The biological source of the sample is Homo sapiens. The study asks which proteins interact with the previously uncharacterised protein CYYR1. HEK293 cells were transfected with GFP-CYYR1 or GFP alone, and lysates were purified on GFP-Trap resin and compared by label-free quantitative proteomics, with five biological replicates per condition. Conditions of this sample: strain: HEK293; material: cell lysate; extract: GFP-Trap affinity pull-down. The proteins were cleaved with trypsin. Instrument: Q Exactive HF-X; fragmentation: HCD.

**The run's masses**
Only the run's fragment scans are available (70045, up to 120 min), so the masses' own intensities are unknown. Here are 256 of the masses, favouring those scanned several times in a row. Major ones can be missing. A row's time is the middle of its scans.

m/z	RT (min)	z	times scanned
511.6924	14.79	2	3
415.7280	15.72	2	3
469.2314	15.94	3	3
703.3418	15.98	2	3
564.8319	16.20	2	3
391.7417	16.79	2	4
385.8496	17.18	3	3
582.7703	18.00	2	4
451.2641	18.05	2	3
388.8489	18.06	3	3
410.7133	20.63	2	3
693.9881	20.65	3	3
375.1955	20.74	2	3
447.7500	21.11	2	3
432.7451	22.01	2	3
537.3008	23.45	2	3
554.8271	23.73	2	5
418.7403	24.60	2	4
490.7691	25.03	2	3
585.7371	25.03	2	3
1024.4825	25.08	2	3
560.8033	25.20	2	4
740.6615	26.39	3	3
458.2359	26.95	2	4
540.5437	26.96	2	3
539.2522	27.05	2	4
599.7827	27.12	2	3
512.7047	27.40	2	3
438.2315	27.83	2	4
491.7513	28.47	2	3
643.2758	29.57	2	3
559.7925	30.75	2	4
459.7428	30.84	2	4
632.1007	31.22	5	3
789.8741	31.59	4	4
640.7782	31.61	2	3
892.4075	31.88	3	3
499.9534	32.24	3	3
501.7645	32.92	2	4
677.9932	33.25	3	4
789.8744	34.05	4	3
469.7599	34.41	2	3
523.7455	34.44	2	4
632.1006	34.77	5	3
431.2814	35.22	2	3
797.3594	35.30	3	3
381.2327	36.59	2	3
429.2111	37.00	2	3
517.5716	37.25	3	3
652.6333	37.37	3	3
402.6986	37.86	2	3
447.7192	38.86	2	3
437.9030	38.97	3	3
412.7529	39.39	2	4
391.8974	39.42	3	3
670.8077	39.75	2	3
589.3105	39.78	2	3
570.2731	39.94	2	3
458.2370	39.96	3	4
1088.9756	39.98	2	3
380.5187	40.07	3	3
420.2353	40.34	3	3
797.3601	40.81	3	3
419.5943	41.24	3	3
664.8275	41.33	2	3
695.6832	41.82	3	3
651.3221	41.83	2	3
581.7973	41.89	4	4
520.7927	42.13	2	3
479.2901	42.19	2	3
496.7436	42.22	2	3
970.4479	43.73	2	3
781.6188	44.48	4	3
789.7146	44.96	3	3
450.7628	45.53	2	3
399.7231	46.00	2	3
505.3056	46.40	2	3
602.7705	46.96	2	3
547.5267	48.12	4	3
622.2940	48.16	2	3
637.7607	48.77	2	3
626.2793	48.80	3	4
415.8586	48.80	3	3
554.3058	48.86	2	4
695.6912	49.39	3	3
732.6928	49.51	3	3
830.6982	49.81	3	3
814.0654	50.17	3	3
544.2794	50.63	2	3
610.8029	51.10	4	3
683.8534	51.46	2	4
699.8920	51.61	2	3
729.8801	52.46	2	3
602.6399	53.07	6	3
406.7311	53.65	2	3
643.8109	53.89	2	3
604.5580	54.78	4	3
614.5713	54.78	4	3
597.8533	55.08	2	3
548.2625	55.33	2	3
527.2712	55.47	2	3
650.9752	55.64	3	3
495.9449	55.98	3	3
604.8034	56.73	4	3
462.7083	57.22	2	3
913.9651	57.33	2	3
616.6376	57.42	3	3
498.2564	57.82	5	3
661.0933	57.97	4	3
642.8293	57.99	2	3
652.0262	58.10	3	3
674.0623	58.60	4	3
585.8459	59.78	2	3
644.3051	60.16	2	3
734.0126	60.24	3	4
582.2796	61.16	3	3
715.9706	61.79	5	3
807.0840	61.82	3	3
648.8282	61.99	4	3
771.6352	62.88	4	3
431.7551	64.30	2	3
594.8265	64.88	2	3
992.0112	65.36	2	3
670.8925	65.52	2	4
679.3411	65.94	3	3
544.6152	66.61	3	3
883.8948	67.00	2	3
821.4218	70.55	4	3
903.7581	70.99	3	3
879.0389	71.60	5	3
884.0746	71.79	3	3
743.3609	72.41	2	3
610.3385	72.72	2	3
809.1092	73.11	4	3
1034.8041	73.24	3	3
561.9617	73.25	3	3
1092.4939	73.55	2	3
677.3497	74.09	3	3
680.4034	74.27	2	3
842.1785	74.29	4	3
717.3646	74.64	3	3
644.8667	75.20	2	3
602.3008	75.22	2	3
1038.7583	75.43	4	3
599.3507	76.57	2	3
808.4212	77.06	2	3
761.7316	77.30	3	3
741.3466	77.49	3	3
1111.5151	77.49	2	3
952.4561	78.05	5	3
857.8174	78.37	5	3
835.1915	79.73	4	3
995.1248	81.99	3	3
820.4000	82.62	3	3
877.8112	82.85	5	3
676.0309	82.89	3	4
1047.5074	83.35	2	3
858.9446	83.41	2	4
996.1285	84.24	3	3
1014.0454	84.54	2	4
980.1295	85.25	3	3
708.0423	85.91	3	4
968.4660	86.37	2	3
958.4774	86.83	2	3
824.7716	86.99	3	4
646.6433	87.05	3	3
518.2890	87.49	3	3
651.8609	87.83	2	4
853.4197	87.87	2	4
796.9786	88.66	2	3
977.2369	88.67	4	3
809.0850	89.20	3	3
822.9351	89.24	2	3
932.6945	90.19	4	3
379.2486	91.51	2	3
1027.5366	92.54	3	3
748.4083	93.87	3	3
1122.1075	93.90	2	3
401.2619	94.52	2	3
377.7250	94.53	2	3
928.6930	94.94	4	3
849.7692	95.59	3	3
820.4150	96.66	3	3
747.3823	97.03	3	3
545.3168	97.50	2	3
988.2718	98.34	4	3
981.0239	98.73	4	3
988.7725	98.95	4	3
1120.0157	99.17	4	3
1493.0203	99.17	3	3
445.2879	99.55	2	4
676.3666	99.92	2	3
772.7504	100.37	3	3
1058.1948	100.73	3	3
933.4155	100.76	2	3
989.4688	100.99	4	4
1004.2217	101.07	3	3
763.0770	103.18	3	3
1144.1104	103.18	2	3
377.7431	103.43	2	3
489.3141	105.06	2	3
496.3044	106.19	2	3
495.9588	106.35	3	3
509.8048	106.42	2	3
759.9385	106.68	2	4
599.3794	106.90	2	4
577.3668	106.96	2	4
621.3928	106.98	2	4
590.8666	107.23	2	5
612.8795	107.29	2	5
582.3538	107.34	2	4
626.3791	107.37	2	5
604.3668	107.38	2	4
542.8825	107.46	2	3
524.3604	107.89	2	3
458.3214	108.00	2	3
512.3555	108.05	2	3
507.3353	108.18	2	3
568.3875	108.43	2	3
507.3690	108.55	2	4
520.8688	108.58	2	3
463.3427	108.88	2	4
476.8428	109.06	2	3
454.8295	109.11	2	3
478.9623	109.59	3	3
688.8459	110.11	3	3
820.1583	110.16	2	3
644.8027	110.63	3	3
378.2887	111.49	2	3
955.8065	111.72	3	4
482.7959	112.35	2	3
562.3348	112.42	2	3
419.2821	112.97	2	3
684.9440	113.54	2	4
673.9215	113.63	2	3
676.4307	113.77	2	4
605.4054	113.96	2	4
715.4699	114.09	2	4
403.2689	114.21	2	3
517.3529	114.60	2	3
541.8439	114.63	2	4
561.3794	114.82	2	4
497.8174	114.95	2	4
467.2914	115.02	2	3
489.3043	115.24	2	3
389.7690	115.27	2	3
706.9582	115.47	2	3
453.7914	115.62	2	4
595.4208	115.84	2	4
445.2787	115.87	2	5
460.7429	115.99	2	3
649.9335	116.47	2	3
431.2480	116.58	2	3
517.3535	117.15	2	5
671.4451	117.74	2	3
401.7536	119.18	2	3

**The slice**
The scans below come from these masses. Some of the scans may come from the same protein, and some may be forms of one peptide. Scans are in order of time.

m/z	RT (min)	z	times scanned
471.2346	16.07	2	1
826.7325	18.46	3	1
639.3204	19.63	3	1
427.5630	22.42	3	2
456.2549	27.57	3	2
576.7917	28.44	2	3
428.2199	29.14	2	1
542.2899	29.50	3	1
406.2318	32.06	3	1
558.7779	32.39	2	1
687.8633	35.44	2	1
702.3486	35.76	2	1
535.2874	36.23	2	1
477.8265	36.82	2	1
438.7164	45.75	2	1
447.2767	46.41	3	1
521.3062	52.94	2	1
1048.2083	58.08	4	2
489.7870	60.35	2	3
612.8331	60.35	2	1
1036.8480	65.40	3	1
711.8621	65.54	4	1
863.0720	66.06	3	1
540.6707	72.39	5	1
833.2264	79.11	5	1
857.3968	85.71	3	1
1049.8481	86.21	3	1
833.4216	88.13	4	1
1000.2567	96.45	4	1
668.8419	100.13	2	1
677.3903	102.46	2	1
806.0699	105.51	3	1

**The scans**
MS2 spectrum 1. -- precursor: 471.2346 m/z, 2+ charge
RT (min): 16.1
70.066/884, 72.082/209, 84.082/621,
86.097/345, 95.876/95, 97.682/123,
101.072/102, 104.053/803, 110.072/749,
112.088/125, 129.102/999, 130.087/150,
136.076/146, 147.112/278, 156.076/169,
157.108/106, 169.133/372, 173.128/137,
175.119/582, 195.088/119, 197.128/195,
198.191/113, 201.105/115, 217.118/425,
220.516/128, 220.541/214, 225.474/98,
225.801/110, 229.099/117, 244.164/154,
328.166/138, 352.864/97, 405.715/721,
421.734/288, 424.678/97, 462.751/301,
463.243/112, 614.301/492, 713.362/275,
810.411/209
Best hit: MPVSSQHR
Posterior probability: 0.95
Peak annotations: imm. P (70.066); imm. V (72.082); imm. Q (101.072); imm. M (104.053); imm. H (110.072); imm. R-NH3 (112.088); y(1)-H2O (157.108); int. PV-CO (169.133); y(1) (175.119); int. PV (197.128); a(2) (201.105); b(2) (229.099); b(3) (328.166); y(7)++ (405.715); y(5) (614.301); y(6) (713.362); y(7) (810.411)

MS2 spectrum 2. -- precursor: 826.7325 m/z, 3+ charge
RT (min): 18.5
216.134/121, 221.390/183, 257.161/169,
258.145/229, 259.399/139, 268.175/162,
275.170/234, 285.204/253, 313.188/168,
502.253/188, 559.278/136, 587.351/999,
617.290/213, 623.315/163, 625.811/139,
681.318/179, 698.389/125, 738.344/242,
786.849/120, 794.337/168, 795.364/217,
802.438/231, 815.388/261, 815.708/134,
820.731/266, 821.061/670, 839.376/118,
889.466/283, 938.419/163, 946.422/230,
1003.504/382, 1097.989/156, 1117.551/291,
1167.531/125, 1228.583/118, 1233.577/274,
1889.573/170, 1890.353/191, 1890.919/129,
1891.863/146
Best hit: KRPFEESETEQNNSSQPSKQK
Posterior probability: 0.90
Peak annotations: int. SK (216.134); y(2)-H2O (257.161); y(2)-NH3 (258.145); b(2)-NH3 (268.175); y(2) (275.170); b(2) (285.204); int. PSK (313.188); b(8)++ (502.253); y(10)++ (559.278); y(5) (587.351); b(10)++ (617.290); y(11)++ (623.315); b(11)++ (681.318); y(6)-NH3 (698.389); b(12)++ (738.344); b(13)-NH3++ (786.849); b(13)++ (795.364); y(7) (802.438); parent-H2O+++ (820.731); parent-NH3+++ (821.061); y(8) (889.466); b(16)++ (946.422); b(8) (1003.504); y(10) (1117.551); y(11)-NH3 (1228.583); b(10) (1233.577); b(16) (1891.863)

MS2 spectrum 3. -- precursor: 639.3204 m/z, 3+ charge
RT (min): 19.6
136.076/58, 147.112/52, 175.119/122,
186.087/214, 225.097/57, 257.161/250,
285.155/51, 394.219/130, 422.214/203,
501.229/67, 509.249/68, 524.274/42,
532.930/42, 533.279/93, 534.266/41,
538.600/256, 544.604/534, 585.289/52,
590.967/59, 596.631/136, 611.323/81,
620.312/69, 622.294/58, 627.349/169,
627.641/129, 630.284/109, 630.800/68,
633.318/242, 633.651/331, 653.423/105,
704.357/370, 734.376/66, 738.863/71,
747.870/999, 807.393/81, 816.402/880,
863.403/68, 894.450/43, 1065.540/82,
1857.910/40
Best hit: GAGVHSGERPPHSLSSNAR
Posterior probability: 0.99
Peak annotations: y(1) (175.119); b(3) (186.087); int. HS (225.097); a(4) (257.161); b(4) (285.155); a(5) (394.219); b(5) (422.214); b(6) (509.249); y(10)-H2O++ (524.274); y(10)++ (533.279); y(5) (534.266); y(17)+++ (596.631); y(11)++ (611.323); y(18)+++ (620.312); parent-H2O+++ (633.318); parent-NH3+++ (633.651); y(13)++ (704.357); y(7) (734.376); y(14)-H2O++ (738.863); y(14)++ (747.870); y(15)-H2O++ (807.393); y(15)++ (816.402); y(17)++ (894.450); y(10) (1065.540)

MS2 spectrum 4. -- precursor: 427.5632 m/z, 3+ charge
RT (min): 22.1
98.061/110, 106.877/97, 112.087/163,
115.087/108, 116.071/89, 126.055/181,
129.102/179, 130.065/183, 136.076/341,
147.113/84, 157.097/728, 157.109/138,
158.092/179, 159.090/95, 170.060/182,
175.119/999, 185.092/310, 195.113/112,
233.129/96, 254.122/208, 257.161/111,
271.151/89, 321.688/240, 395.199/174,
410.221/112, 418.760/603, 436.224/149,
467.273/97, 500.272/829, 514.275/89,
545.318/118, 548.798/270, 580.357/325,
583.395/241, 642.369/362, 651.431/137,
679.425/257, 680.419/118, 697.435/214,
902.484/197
Best hit: SPPPPYPGNARK
Posterior probability: 0.99
Peak annotations: imm. R-NH3 (112.087); y(1)-H2O (129.102); imm. Y (136.076); y(1) (147.113); a(2) (157.097); b(2) (185.092); y(6)++ (321.688); y(9)++ (500.272); y(5) (545.318); y(10)++ (548.798); y(6) (642.369); y(8) (902.484)

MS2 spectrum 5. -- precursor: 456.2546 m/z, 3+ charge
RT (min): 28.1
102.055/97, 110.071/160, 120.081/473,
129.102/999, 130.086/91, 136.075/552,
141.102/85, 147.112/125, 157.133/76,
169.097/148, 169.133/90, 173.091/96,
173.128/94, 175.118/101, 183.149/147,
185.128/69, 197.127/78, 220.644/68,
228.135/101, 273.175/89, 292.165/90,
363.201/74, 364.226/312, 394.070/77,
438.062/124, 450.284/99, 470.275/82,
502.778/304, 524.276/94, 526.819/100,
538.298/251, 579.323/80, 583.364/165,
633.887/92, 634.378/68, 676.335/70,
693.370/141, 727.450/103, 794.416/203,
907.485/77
Best hit: PPPAPPAPAAVEPR
Posterior probability: 0.35
Runners-up: KKANLWDAPPAR, probability 0.05
Peak annotations (top candidate): imm. E (102.055); y(1) (175.118); b(3) (292.165); b(4) (363.201); y(10)++ (502.778); y(11)++ (538.298)

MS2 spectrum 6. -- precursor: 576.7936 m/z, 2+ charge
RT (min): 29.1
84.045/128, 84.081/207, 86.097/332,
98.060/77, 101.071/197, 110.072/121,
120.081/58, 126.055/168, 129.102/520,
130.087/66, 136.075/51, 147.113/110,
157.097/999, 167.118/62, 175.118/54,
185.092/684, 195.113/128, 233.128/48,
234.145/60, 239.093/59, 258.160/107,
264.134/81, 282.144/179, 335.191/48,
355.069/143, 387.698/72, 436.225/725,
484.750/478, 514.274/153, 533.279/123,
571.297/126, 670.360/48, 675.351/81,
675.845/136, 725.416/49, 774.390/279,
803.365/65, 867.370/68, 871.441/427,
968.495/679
Relative to scan 4, this peptide measures about 128.10 Da lighter. The peaks in common include that scan's b(2). Moved by the same mass, divided by the ion's charge: that scan's y(6) to 514.274 (y(5) here), y(8) to 774.390 (y(7) here), y(9)++ to 436.225 (y(8)++ here), y(10)++ to 484.750 (y(9)++ here).
Best hit: SPPPPYPGNAR
Posterior probability: 0.99
Peak annotations: imm. Y (136.075); a(2) (157.097); int. PP-CO (167.118); y(1) (175.118); b(2) (185.092); int. PP (195.113); b(3)-H2O (264.134); b(3) (282.144); y(7)++ (387.698); y(8)++ (436.225); y(9)++ (484.750); y(5) (514.274); y(10)++ (533.279); y(7) (774.390); y(8) (871.441); y(9) (968.495)

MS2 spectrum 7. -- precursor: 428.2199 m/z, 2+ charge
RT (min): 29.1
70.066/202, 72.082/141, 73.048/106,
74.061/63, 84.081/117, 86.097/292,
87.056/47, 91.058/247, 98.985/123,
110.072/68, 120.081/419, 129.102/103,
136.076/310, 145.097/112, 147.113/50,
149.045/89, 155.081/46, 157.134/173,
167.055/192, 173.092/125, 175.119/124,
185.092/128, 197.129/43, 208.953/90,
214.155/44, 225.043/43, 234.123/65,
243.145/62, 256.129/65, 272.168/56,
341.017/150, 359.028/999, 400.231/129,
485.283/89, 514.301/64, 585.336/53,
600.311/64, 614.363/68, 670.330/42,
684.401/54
Best hit: [+42.0106]-AAAAEPGAR
Posterior probability: 0.90
Peak annotations: imm. P (70.066); y(1) (175.119); b(2) (185.092); b(3) (256.129); y(4) (400.231); y(6) (600.311)

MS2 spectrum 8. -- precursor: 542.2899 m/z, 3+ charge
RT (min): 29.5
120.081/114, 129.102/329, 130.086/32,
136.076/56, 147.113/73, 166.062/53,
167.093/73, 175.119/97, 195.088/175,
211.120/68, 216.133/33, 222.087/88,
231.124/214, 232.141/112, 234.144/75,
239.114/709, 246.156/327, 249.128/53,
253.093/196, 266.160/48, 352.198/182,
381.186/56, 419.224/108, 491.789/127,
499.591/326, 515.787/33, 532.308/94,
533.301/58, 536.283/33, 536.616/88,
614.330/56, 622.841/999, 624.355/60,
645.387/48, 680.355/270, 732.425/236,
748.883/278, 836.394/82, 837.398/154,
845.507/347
Best hit: KHDPLLREFQEGR
Posterior probability: 0.90
Peak annotations: imm. F (120.081); y(1) (175.119); y(2) (232.141); b(2) (266.160); b(3) (381.186); y(12)+++ (499.591); parent-H2O+++ (536.283); parent-NH3+++ (536.616); y(10)-NH3++ (614.330); y(10)++ (622.841); y(11)++ (680.355); y(12)++ (748.883)

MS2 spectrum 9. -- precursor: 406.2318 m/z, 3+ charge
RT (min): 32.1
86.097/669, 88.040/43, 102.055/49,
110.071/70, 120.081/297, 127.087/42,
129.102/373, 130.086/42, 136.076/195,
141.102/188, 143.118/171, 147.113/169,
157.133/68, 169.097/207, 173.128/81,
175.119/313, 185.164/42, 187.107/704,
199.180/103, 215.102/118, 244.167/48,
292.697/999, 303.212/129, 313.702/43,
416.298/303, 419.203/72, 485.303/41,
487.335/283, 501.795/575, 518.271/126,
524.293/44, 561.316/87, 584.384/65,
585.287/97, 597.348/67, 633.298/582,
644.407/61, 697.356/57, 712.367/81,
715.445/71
Best hit: DVFRDPALKR
Posterior probability: 0.99
Peak annotations: imm. L/I (86.097); a(1) (88.040); imm. F (120.081); int. PA-CO (141.102); int. PA (169.097); y(1) (175.119); a(2) (187.107); b(2) (215.102); y(5)++ (292.697); y(2) (303.212); y(3) (416.298); int. FRD (419.203); y(4) (487.335); y(8)++ (501.795); b(4) (518.271); y(5) (584.384); b(5) (633.298)

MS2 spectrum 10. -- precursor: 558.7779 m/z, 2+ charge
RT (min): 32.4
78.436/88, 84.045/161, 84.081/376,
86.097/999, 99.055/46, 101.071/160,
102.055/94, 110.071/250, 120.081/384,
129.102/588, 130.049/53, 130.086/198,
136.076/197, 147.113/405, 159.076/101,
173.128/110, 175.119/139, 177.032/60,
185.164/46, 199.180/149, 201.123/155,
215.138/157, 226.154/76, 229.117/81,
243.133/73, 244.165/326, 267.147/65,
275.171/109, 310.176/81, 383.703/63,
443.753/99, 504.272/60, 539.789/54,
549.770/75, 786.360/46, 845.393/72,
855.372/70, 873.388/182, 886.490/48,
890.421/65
Best hit: FFDRGYSPK
Posterior probability: 0.90
Peak annotations: imm. K-NH3 (84.081); imm. F (120.081); y(1)-H2O (129.102); y(1)-NH3 (130.086); imm. Y (136.076); y(1) (147.113); y(2)-H2O (226.154); y(2) (244.165); a(2) (267.147); parent-H2O++ (549.770); b(6) (786.360); a(7) (845.393); b(7)-H2O (855.372); b(7) (873.388)

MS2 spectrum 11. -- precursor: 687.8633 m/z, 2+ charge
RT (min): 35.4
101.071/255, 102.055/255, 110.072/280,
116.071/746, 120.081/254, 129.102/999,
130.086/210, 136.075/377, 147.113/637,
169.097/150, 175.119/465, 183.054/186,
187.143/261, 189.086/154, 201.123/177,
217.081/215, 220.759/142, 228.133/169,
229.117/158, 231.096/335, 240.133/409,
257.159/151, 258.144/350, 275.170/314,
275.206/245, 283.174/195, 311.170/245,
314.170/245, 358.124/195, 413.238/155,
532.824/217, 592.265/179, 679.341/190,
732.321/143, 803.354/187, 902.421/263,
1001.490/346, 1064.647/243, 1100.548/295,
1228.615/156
Best hit: TAREDLESVVQK
Posterior probability: 0.90
Peak annotations: imm. Q (101.071); imm. E (102.055); y(1)-H2O (129.102); y(1)-NH3 (130.086); y(1) (147.113); y(2)-H2O (257.159); y(2)-NH3 (258.144); y(2) (275.170); b(8) (902.421); b(9) (1001.490); b(10) (1100.548); b(11) (1228.615)

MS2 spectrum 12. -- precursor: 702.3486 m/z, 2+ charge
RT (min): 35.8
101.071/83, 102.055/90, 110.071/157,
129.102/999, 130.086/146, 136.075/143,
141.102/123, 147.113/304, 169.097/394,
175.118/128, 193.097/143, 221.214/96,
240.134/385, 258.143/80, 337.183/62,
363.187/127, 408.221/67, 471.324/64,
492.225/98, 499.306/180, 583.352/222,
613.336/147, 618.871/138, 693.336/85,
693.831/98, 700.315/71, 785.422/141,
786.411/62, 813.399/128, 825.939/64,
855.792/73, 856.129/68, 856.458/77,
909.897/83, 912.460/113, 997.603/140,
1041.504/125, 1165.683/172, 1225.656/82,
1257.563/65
Best hit: NREWNIVESEK
Posterior probability: 0.99
Peak annotations: imm. E (102.055); y(1)-H2O (129.102); y(1)-NH3 (130.086); y(1) (147.113); y(2)-H2O (258.143); y(3) (363.187); y(4) (492.225); parent-H2O++ (693.336); parent-NH3++ (693.831); b(5) (700.315); b(6) (813.399); b(7) (912.460); b(8) (1041.504); b(10) (1257.563)

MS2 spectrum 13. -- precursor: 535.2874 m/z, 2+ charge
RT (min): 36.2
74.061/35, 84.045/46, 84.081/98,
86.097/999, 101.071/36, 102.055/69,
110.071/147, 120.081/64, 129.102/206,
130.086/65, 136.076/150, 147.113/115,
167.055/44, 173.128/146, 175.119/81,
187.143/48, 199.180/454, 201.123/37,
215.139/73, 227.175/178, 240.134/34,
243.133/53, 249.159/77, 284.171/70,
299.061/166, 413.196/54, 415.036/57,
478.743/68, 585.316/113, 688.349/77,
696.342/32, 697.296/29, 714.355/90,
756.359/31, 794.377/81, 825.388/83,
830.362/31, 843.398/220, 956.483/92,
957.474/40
Best hit: ILEEGPFHK
Posterior probability: 0.99
Peak annotations: imm. E-H2O (84.045); imm. K-NH3 (84.081); imm. L/I (86.097); imm. E (102.055); imm. H (110.071); imm. F (120.081); y(1)-H2O (129.102); y(1)-NH3 (130.086); y(1) (147.113); a(2) (199.180); int. LE-CO (215.139); b(2) (227.175); int. LE (243.133); y(2) (284.171); y(7)-H2O++ (413.196); y(8)++ (478.743); y(5) (585.316); y(6)-H2O (696.342); y(6) (714.355); y(7)-H2O (825.388); y(7) (843.398); y(8) (956.483)

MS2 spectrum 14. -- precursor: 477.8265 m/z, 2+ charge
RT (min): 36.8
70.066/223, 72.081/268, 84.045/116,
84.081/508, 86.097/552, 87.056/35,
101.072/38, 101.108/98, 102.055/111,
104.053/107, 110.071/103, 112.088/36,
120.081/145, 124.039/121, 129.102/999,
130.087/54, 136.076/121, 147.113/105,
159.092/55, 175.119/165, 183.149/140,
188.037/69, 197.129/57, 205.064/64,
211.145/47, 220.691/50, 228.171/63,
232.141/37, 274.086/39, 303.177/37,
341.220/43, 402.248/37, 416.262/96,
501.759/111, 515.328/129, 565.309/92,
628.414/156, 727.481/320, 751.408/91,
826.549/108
Best hit: KVVLVLAGR
Posterior probability: 0.99
Peak annotations: imm. V (72.081); imm. K-NH3 (84.081); imm. L/I (86.097); a(1) (101.108); imm. R-NH3 (112.088); y(1) (175.119); b(2)-NH3 (211.145); b(2) (228.171); y(2) (232.141); y(3) (303.177); int. VLAG (341.220); y(4) (416.262); y(5) (515.328); y(6) (628.414); y(7) (727.481); y(8) (826.549)

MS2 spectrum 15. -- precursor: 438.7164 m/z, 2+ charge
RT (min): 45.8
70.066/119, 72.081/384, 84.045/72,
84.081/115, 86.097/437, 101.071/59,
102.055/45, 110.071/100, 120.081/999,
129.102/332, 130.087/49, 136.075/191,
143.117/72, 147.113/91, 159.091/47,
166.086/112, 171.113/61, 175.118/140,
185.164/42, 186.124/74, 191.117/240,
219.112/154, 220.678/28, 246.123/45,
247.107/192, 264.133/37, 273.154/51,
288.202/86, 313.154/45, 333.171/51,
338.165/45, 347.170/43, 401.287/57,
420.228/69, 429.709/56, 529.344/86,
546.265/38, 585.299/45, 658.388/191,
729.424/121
Best hit: QYSGKFF
Posterior probability: 0.95
Peak annotations: imm. Q-NH3 (84.045); imm. K-NH3 (84.081); a(1) (101.071); imm. F (120.081); imm. Y (136.075); y(1) (166.086); a(2) (264.133); int. SGK (273.154); y(2) (313.154); b(6)-H2O++ (347.170); int. SGKF (420.228); parent-H2O++ (429.709); b(5)-H2O (546.265); y(5) (585.299)
Another precursor seems to contribute: FAEQLIR/2 at m/z 438.75, with y(1) (175.118); b(2) (219.112); y(2) (288.202); y(3) (401.287); y(4) (529.344); y(5) (658.388); y(6) (729.424)

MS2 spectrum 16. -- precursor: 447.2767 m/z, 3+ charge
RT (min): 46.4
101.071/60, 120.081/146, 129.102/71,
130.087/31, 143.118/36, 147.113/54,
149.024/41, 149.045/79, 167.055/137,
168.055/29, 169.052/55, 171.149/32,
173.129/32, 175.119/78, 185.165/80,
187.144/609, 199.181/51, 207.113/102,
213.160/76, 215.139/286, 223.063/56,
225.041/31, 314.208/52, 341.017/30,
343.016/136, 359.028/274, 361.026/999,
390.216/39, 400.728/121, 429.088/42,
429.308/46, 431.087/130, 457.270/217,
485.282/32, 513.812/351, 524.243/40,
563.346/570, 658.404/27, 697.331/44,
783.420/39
Best hit: TLVLIGAQGVGRR
Posterior probability: 0.90
Peak annotations: imm. Q (101.071); y(1) (175.119); int. LV-CO (185.165); a(2) (187.144); int. LV (213.160); b(2) (215.139); b(3) (314.208); y(8)++ (400.728); y(9)++ (457.270); y(10)++ (513.812); y(11)++ (563.346); y(8)-NH3 (783.420)

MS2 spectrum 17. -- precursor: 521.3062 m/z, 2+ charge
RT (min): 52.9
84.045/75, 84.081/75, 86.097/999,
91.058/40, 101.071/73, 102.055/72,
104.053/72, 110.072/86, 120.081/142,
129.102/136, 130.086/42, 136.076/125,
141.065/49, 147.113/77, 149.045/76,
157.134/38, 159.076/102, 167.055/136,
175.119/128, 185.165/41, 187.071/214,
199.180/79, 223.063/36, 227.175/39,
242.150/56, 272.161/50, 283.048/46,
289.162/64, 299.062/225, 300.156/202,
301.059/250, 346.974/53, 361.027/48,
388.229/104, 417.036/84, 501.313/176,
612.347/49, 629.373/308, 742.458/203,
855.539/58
Best hit: GEILQIVNR
Posterior probability: 0.99
Peak annotations: imm. E-H2O (84.045); imm. L/I (86.097); imm. Q (101.071); imm. E (102.055); a(2) (159.076); y(1) (175.119); b(2) (187.071); int. IL-CO (199.180); int. IL (227.175); int. LQ (242.150); a(3) (272.161); y(2) (289.162); b(3) (300.156); y(3) (388.229); y(4) (501.313); y(5)-NH3 (612.347); y(5) (629.373); y(6) (742.458); y(7) (855.539)

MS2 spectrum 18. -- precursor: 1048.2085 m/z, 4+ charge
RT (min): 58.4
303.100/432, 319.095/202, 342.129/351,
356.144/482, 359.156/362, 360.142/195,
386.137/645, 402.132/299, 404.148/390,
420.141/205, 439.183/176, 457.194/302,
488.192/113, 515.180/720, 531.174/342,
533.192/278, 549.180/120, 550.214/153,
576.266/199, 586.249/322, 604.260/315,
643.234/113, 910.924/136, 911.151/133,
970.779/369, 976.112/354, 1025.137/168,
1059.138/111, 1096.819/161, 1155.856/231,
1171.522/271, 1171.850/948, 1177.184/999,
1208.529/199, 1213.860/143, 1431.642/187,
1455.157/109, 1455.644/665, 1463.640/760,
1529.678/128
Best hit: [+42.0106]-METEQPEETFPNTETNGEFGKRPAEDM[+15.9949]EEEQAFKR
Posterior probability: 0.55
Peak annotations: b(2) (303.100); int. ETE-H2O (342.129); int. PEE (356.144); int. TEQ (359.156); int. ETE (360.142); b(3)-H2O (386.137); b(3) (404.148); int. PEET (457.194); b(4)-H2O (515.180); b(4) (533.192); int. PEETF (604.260); b(5)-H2O (643.234); y(25)+++ (976.112); y(26)+++ (1025.137); y(30)+++ (1177.184); y(25)-NH3++ (1455.157); y(25)++ (1463.640)

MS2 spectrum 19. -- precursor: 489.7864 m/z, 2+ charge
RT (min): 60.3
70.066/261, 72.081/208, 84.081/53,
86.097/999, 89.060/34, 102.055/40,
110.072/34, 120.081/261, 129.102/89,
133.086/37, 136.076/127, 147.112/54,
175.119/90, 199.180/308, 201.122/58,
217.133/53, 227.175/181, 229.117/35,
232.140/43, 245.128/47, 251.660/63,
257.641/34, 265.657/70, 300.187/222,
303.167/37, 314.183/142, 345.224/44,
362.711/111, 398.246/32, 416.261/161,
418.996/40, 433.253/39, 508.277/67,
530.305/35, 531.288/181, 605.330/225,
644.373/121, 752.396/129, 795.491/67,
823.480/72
Best hit: LLFPPTYK
Posterior probability: 0.98
Peak annotations: imm. P (70.066); imm. K-NH3 (84.081); imm. L/I (86.097); imm. F (120.081); y(1)-H2O (129.102); imm. Y (136.076); y(1) (147.112); a(2) (199.180); int. FP-CO (217.133); b(2) (227.175); int. FP (245.128); y(5)++ (303.167); y(4) (508.277); y(5) (605.330); y(6) (752.396)
Another precursor seems to contribute: LYRPPPVLDALGR/3 at m/z 489.62, with y(1) (175.119); y(2) (232.140); y(3) (345.224); y(4) (416.261); b(3) (433.253); b(4) (530.305); y(5) (531.288); y(6) (644.373); b(7) (823.480)

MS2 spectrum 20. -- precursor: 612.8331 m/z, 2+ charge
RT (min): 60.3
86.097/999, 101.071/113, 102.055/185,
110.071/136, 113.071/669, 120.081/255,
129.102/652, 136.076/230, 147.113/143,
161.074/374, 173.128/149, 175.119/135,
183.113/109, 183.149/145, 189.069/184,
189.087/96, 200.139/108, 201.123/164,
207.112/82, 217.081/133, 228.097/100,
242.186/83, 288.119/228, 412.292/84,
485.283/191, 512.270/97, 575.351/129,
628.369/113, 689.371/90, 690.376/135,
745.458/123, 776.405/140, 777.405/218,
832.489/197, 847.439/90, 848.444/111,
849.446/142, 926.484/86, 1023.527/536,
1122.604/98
Best hit: ASSFSGISVLTR
Posterior probability: 0.90
Peak annotations: imm. L/I (86.097); imm. F (120.081); y(1) (175.119); b(3)-H2O (228.097); y(5) (575.351); y(7) (745.458); y(8) (832.489)

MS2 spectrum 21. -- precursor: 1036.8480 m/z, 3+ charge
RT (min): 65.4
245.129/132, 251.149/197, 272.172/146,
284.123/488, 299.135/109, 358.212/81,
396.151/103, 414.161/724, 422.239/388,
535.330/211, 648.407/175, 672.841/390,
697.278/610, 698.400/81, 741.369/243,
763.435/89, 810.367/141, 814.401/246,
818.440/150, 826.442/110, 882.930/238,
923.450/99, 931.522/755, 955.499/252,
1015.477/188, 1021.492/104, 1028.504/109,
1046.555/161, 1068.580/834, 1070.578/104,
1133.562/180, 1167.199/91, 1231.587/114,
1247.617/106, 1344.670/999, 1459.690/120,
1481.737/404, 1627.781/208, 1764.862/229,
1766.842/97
Best hit: IHKGVYQELPNSDPADPNSDPADLIFQK
Posterior probability: 0.99
Peak annotations: b(2) (251.149); int. DPA (284.123); int. PNS (299.135); int. PNSD (414.161); y(3) (422.239); b(5) (535.330); y(5) (648.407); y(12)++ (672.841); b(6) (698.400); b(13)++ (741.369); y(6) (763.435); y(15)++ (814.401); b(7) (826.442); b(16)++ (882.930); y(8) (931.522); b(8) (955.499); y(9) (1046.555); b(9) (1068.580); y(10) (1133.562); y(11) (1247.617); y(12) (1344.670); y(13) (1459.690); b(13) (1481.737); y(15) (1627.781); b(16) (1764.862)

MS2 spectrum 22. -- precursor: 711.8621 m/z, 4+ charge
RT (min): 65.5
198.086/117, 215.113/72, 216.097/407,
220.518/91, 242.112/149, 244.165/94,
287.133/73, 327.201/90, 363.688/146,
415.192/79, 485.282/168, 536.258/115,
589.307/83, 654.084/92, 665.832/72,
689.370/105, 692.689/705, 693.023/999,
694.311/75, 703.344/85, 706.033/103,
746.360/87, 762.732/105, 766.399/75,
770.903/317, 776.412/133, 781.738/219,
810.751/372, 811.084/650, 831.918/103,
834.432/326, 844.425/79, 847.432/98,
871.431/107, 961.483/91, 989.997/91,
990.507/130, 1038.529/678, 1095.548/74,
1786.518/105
Best hit: GASQASGPLPGPHFPLPGRGEVWGPGYR
Posterior probability: 0.90
Peak annotations: b(3)-H2O (198.086); b(3) (216.097); int. SGP (242.112); int. ASQ (287.133); b(5) (415.192); int. PGPHF (536.258); y(12)++ (665.832); int. PHFPLP (689.370); y(19)+++ (692.689); y(19)+++ isotope (693.023); y(21)+++ (762.732); y(14)++ (770.903); y(22)+++ (781.738); y(23)+++ (810.751); y(23)+++ isotope (811.084); y(7) (834.432); y(15)++ (844.425); y(17)++ (961.483); y(18)++ (989.997); y(18)++ isotope (990.507); y(19)++ (1038.529)

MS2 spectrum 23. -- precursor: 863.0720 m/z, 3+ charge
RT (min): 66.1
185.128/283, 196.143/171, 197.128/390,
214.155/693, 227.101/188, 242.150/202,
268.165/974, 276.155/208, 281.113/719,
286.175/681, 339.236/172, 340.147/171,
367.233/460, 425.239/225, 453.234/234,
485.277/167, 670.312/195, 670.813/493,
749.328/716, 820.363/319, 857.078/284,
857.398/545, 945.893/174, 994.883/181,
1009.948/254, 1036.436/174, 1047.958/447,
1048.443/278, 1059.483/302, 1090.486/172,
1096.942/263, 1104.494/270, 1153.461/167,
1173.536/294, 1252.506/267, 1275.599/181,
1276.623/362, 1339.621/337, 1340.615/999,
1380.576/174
Best hit: QIDLVDNYFVKDTSEAPSSSDEK
Posterior probability: 0.90
Peak annotations: a(2) (214.155); b(2) (242.150); y(2) (276.155); b(3)-NH3 (340.147); b(4)-NH3 (453.234); y(7) (749.328); y(8) (820.363); parent-H2O+++ (857.078); parent-NH3+++ (857.398); y(18)++ (1009.948); y(10) (1036.436); y(19)++ (1059.483); b(20)-NH3++ (1090.486); y(21)++ (1173.536); y(12) (1252.506)

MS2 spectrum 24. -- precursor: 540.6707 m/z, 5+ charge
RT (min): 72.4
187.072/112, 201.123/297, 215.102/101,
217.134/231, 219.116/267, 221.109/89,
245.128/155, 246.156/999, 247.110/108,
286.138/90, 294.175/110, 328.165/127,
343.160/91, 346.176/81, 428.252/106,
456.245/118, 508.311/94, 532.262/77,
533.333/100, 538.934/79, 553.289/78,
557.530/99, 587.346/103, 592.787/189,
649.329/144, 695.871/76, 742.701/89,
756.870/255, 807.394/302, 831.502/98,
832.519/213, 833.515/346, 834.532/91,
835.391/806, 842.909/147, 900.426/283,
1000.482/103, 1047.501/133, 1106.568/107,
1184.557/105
Best hit: GLDGIPFTVDATSQIHCIEDFHRK
Posterior probability: 0.99
Peak annotations: b(3) (286.138); y(4)++ (294.175); int. PFT-H2O (328.165); b(4) (343.160); int. PFT (346.176); a(5) (428.252); b(5) (456.245); b(6) (553.289); y(4) (587.346); y(9)++ (592.787); y(10)++ (649.329); y(12)++ (756.870); y(13)++ (807.394); y(14)++ (842.909); y(15)++ (900.426); y(17)++ (1000.482); y(8) (1047.501); y(9) (1184.557)

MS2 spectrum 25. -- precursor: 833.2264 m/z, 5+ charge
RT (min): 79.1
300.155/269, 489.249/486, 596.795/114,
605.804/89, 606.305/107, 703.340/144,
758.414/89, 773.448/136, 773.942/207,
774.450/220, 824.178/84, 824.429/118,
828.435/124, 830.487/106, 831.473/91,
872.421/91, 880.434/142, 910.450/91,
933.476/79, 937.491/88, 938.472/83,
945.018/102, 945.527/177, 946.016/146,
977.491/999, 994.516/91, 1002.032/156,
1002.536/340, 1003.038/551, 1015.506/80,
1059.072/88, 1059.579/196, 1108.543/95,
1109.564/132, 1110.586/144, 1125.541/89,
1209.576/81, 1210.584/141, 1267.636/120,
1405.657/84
Best hit: GEILQIVNREDPNWWQASHVKEGGSAGLIPSQFLEEK
Posterior probability: 0.60
Peak annotations: b(3) (300.155); y(8)++ (489.249); y(7) (880.434); y(25)+++ (933.476); y(18)++ (945.018); y(18)++ isotope (945.527); y(8) (977.491)

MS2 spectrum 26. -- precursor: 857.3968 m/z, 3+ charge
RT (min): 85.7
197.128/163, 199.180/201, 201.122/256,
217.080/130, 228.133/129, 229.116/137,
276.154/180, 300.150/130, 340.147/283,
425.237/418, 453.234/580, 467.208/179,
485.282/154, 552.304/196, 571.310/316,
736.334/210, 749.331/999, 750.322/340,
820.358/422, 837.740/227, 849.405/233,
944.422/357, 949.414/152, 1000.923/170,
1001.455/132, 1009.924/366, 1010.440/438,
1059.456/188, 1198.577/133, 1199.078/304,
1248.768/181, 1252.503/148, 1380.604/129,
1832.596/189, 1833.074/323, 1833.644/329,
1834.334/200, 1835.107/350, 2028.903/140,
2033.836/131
Compared with scan 23, this peptide measures about 17.03 Da lighter. Shared peaks include that scan's y(2), y(7), y(8) and y(12).
Best hit: [-17.0265]-QIDLVDNYFVKDTSEAPSSSDEK
Posterior probability: 0.90
Peak annotations: a(2) (197.128); y(2) (276.154); b(3) (340.147); a(4) (425.237); b(4) (453.234); b(5) (552.304); y(7) (749.331); y(8) (820.358); b(8) (944.422); y(9) (949.414); y(18)-H2O++ (1000.923); y(18)++ (1009.924); y(19)++ (1059.456); y(12) (1252.503); y(13) (1380.604)

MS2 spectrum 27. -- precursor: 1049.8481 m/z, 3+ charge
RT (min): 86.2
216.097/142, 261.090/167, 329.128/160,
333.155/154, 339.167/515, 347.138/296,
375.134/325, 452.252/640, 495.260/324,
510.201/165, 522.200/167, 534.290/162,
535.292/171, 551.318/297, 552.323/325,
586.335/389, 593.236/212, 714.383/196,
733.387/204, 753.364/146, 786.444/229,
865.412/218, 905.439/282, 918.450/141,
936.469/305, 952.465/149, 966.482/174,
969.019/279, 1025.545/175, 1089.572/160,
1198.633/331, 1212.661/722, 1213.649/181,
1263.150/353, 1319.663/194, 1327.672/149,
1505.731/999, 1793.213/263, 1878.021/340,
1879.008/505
Best hit: MSQYLESMQIGDTIEFRGPSGLLVYQGK
Posterior probability: 0.90
Peak annotations: b(3)-H2O (329.128); b(3) (347.138); y(4) (495.260); b(4) (510.201); y(18)++ (969.019); y(19)++ (1025.545); y(20)++ (1089.572); y(22)++ (1198.633); y(23)++ (1263.150); y(24)++ (1319.663)

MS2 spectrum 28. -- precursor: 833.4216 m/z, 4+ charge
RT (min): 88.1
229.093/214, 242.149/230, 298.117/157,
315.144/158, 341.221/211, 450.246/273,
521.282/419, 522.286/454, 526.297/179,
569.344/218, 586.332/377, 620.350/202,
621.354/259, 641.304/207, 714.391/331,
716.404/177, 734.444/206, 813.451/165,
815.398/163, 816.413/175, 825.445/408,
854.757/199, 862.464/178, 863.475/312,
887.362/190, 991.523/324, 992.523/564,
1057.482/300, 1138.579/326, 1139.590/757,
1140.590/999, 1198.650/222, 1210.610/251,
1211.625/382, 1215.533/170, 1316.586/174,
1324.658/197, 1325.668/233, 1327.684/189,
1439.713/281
Best hit: WQNNLLPSRQFGFIVLTTSAGIMDHEEAR
Posterior probability: 0.90
Peak annotations: b(2)-NH3 (298.117); b(2) (315.144); y(5) (641.304); y(15)++ (815.398); y(23)+++ (854.757); y(7) (887.362); y(9) (1057.482); y(11) (1215.533); y(12) (1316.586)
Another precursor seems to contribute: LLNNAFEELVAFQR/2 at m/z 832.44, with y(3) (450.246); y(4) (521.282); b(5) (526.297); y(5) (620.350); y(8) (991.523); y(9) (1138.579)

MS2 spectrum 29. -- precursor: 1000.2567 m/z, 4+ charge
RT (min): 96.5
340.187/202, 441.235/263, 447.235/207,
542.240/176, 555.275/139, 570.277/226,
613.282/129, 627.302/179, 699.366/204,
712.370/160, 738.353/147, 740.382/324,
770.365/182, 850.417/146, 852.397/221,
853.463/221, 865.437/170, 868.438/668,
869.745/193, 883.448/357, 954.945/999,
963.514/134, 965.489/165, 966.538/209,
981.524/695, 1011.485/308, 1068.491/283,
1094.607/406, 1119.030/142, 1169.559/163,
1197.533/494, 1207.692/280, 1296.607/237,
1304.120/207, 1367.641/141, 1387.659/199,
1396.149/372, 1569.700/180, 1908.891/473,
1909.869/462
Best hit: IIPTLEEGLQLPSPTATSQLPLESDAVECLNYQHYK
Posterior probability: 0.99
Peak annotations: int. PLE (340.187); int. PTLE (441.235); y(3) (447.235); int. PSPTAT (555.275); int. PTLEE (570.277); int. PLESDA (613.282); int. PTLEEG (627.302); y(5) (738.353); y(6) (852.397); b(8) (853.463); y(23)+++ (869.745); y(16)++ (954.945); y(7) (965.489); b(9) (966.538); y(17)++ (1011.485); y(8) (1068.491); b(10) (1094.607); y(19)++ (1119.030); y(20)++ (1169.559); y(9) (1197.533); b(11) (1207.692); y(10) (1296.607); y(23)++ (1304.120); y(11) (1367.641); y(25)-NH3++ (1387.659); y(25)++ (1396.149); y(13) (1569.700); y(16) (1908.891)

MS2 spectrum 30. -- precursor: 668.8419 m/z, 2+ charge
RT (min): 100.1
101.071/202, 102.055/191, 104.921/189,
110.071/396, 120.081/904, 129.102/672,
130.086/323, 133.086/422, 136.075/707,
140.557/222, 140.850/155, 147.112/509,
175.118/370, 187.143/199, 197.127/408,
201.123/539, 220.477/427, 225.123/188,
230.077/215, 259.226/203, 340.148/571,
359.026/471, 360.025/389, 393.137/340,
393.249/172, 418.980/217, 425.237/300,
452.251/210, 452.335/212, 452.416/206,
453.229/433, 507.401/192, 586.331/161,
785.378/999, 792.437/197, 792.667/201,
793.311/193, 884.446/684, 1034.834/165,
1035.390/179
Best hit: [-17.0265]-QIDLVDNYFVK
Posterior probability: 0.99
Peak annotations: imm. Q (101.071); imm. F (120.081); y(1)-H2O (129.102); y(1)-NH3 (130.086); imm. Y (136.075); y(1) (147.112); a(2) (197.127); b(2) (225.123); int. DN (230.077); b(3) (340.148); int. DNY (393.137); y(3) (393.249); a(4) (425.237); b(4) (453.229); y(6) (785.378); y(7) (884.446)

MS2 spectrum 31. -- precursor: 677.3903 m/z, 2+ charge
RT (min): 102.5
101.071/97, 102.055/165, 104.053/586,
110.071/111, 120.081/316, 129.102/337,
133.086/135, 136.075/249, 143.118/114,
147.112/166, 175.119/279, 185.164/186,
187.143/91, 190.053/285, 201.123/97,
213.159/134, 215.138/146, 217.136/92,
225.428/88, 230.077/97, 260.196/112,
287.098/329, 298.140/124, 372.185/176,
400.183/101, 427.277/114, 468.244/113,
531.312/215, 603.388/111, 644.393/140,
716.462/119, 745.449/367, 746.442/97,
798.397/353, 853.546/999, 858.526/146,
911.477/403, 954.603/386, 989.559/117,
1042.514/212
Best hit: DGGGLTPLELLLR
Posterior probability: 0.90
Peak annotations: imm. E (102.055); y(1) (175.119); b(3) (230.077); b(4) (287.098); a(5) (372.185); b(5) (400.183); y(7)++ (427.277); y(7) (853.546); y(8) (954.603)
Another precursor seems to contribute: KGDLSPAELMMLTIGDVIK/3 at m/z 677.70, with y(1) (147.112); y(2) (260.196); y(5) (531.312); y(6) (644.393); y(7) (745.449); b(8) (798.397); y(8) (858.526); b(9) (911.477)

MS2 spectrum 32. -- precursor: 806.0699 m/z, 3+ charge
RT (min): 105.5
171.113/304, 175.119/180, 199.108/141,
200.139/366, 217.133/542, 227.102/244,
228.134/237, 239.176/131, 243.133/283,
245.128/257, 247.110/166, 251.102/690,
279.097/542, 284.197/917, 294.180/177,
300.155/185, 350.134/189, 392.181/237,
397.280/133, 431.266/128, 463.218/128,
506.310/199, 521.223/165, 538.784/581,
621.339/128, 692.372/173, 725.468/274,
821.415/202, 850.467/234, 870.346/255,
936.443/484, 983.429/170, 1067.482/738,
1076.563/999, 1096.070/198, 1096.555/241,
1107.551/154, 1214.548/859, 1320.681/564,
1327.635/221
Best hit: DYLEYGEILPFPESQLVEFK
Posterior probability: 0.90
Peak annotations: a(2) (251.102); b(2) (279.097); y(2) (294.180); int. GEI (300.155); int. EYG (350.134); b(3) (392.181); int. LEYG (463.218); b(4) (521.223); y(9)++ (538.784); y(7) (850.467); b(7) (870.346); b(8) (983.429); y(9) (1076.563); y(11) (1320.681)

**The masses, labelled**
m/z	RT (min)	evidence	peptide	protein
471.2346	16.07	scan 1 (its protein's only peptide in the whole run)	MPVSSQHR	RAF1 (rests on one peptide)
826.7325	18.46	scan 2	KRPFEESETEQNNSSQPSKQK	LRRC42
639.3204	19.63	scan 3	GAGVHSGERPPHSLSSNAR	NAA30
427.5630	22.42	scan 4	SPPPPYPGNARK	CYYR1
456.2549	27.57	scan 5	PPPAPPAPAAVEPR (only a guess)	NAA30, if the peptide is right
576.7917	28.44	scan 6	SPPPPYPGNAR	CYYR1
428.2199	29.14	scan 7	[+42.0106]-AAAAEPGAR	DGKQ
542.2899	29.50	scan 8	KHDPLLREFQEGR	INPP5K
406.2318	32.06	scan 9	DVFRDPALKR	RPL27
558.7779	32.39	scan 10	FFDRGYSPK	SLFN11
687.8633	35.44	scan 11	TAREDLESVVQK	CHM
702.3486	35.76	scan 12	NREWNIVESEK	RTF1
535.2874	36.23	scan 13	ILEEGPFHK	SLFN11
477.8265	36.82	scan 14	KVVLVLAGR	RPL27
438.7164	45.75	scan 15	QYSGKFF	HNRNPK
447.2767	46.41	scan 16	TLVLIGAQGVGRR	PALS2 (or a close relative)
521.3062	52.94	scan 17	GEILQIVNR	PALS2
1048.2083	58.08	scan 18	[+42.0106]-METEQPEETFPNTETNGEFGKRPAEDM[+15.9949]EEEQAFKR (uncertain)	HNRNPK, if the peptide is right
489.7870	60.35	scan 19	LLFPPTYK	INPP5K
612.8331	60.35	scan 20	ASSFSGISVLTR	R3HDM1
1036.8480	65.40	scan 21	IHKGVYQELPNSDPADPNSDPADLIFQK	SLFN11
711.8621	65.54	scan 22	GASQASGPLPGPHFPLPGRGEVWGPGYR	TRIP6
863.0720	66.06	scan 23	QIDLVDNYFVKDTSEAPSSSDEK	TRIM33
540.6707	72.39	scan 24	GLDGIPFTVDATSQIHCIEDFHRK	TRIP6
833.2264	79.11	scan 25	GEILQIVNREDPNWWQASHVKEGGSAGLIPSQFLEEK (uncertain)	PALS2, if the peptide is right
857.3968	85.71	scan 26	[-17.0265]-QIDLVDNYFVKDTSEAPSSSDEK	TRIM33
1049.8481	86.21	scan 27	MSQYLESMQIGDTIEFRGPSGLLVYQGK	CYB5R3
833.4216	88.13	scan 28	WQNNLLPSRQFGFIVLTTSAGIMDHEEAR	RPS15A
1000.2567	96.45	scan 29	IIPTLEEGLQLPSPTATSQLPLESDAVECLNYQHYK	HNRNPK
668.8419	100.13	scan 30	[-17.0265]-QIDLVDNYFVK	TRIM33
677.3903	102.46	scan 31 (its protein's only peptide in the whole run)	DGGGLTPLELLLR	ANKRD9 (rests on one peptide)
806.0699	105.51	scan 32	DYLEYGEILPFPESQLVEFK	SLFN11

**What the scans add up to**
- Scans 4 and 6: 2 peptides of Cysteine and tyrosine-rich protein 1 (CYYR1, Q96J86). These scans cover residues 143-154 of its 154 residues.
- Scans 8 and 19: 2 peptides of Inositol polyphosphate 5-phosphatase K (INPP5K, Q9BT40). These scans cover residues 228-248 of its 448 residues.
- Scans 9 and 14: 2 peptides of Large ribosomal subunit protein eL27 (RPL27, P61353). These scans cover residues 9-17 and 99-108 of its 136 residues.
- Scans 10, 13, 21 and 32: 4 peptides of Schlafen family member 11 (SLFN11, Q7Z7L1). These scans cover residues 160-216 and 799-807 of its 901 residues.
- Scans 15 and 29: 2 peptides of Heterogeneous nuclear ribonucleoprotein K (HNRNPK, P61978). These scans cover residues 104-139 and 457-463 of its 463 residues. Scan 18 may belong here too.
- Scans 16 and 17: 2 peptides of Protein PALS2 (PALS2, Q9NZW5). These scans cover residues 246-254 and 340-352 of its 540 residues. 1 of the peptides could also come from a close relative. Scan 25 may belong here too.
- Scans 22 and 24: 2 peptides of Thyroid receptor-interacting protein 6 (TRIP6, Q15654). These scans cover residues 187-214 and 371-394 of its 476 residues.
- Scans 23, 26 and 30: 2 peptides of E3 ubiquitin-protein ligase TRIM33 (TRIM33, Q9UPN9). These scans cover residues 190-212 of its 1127 residues.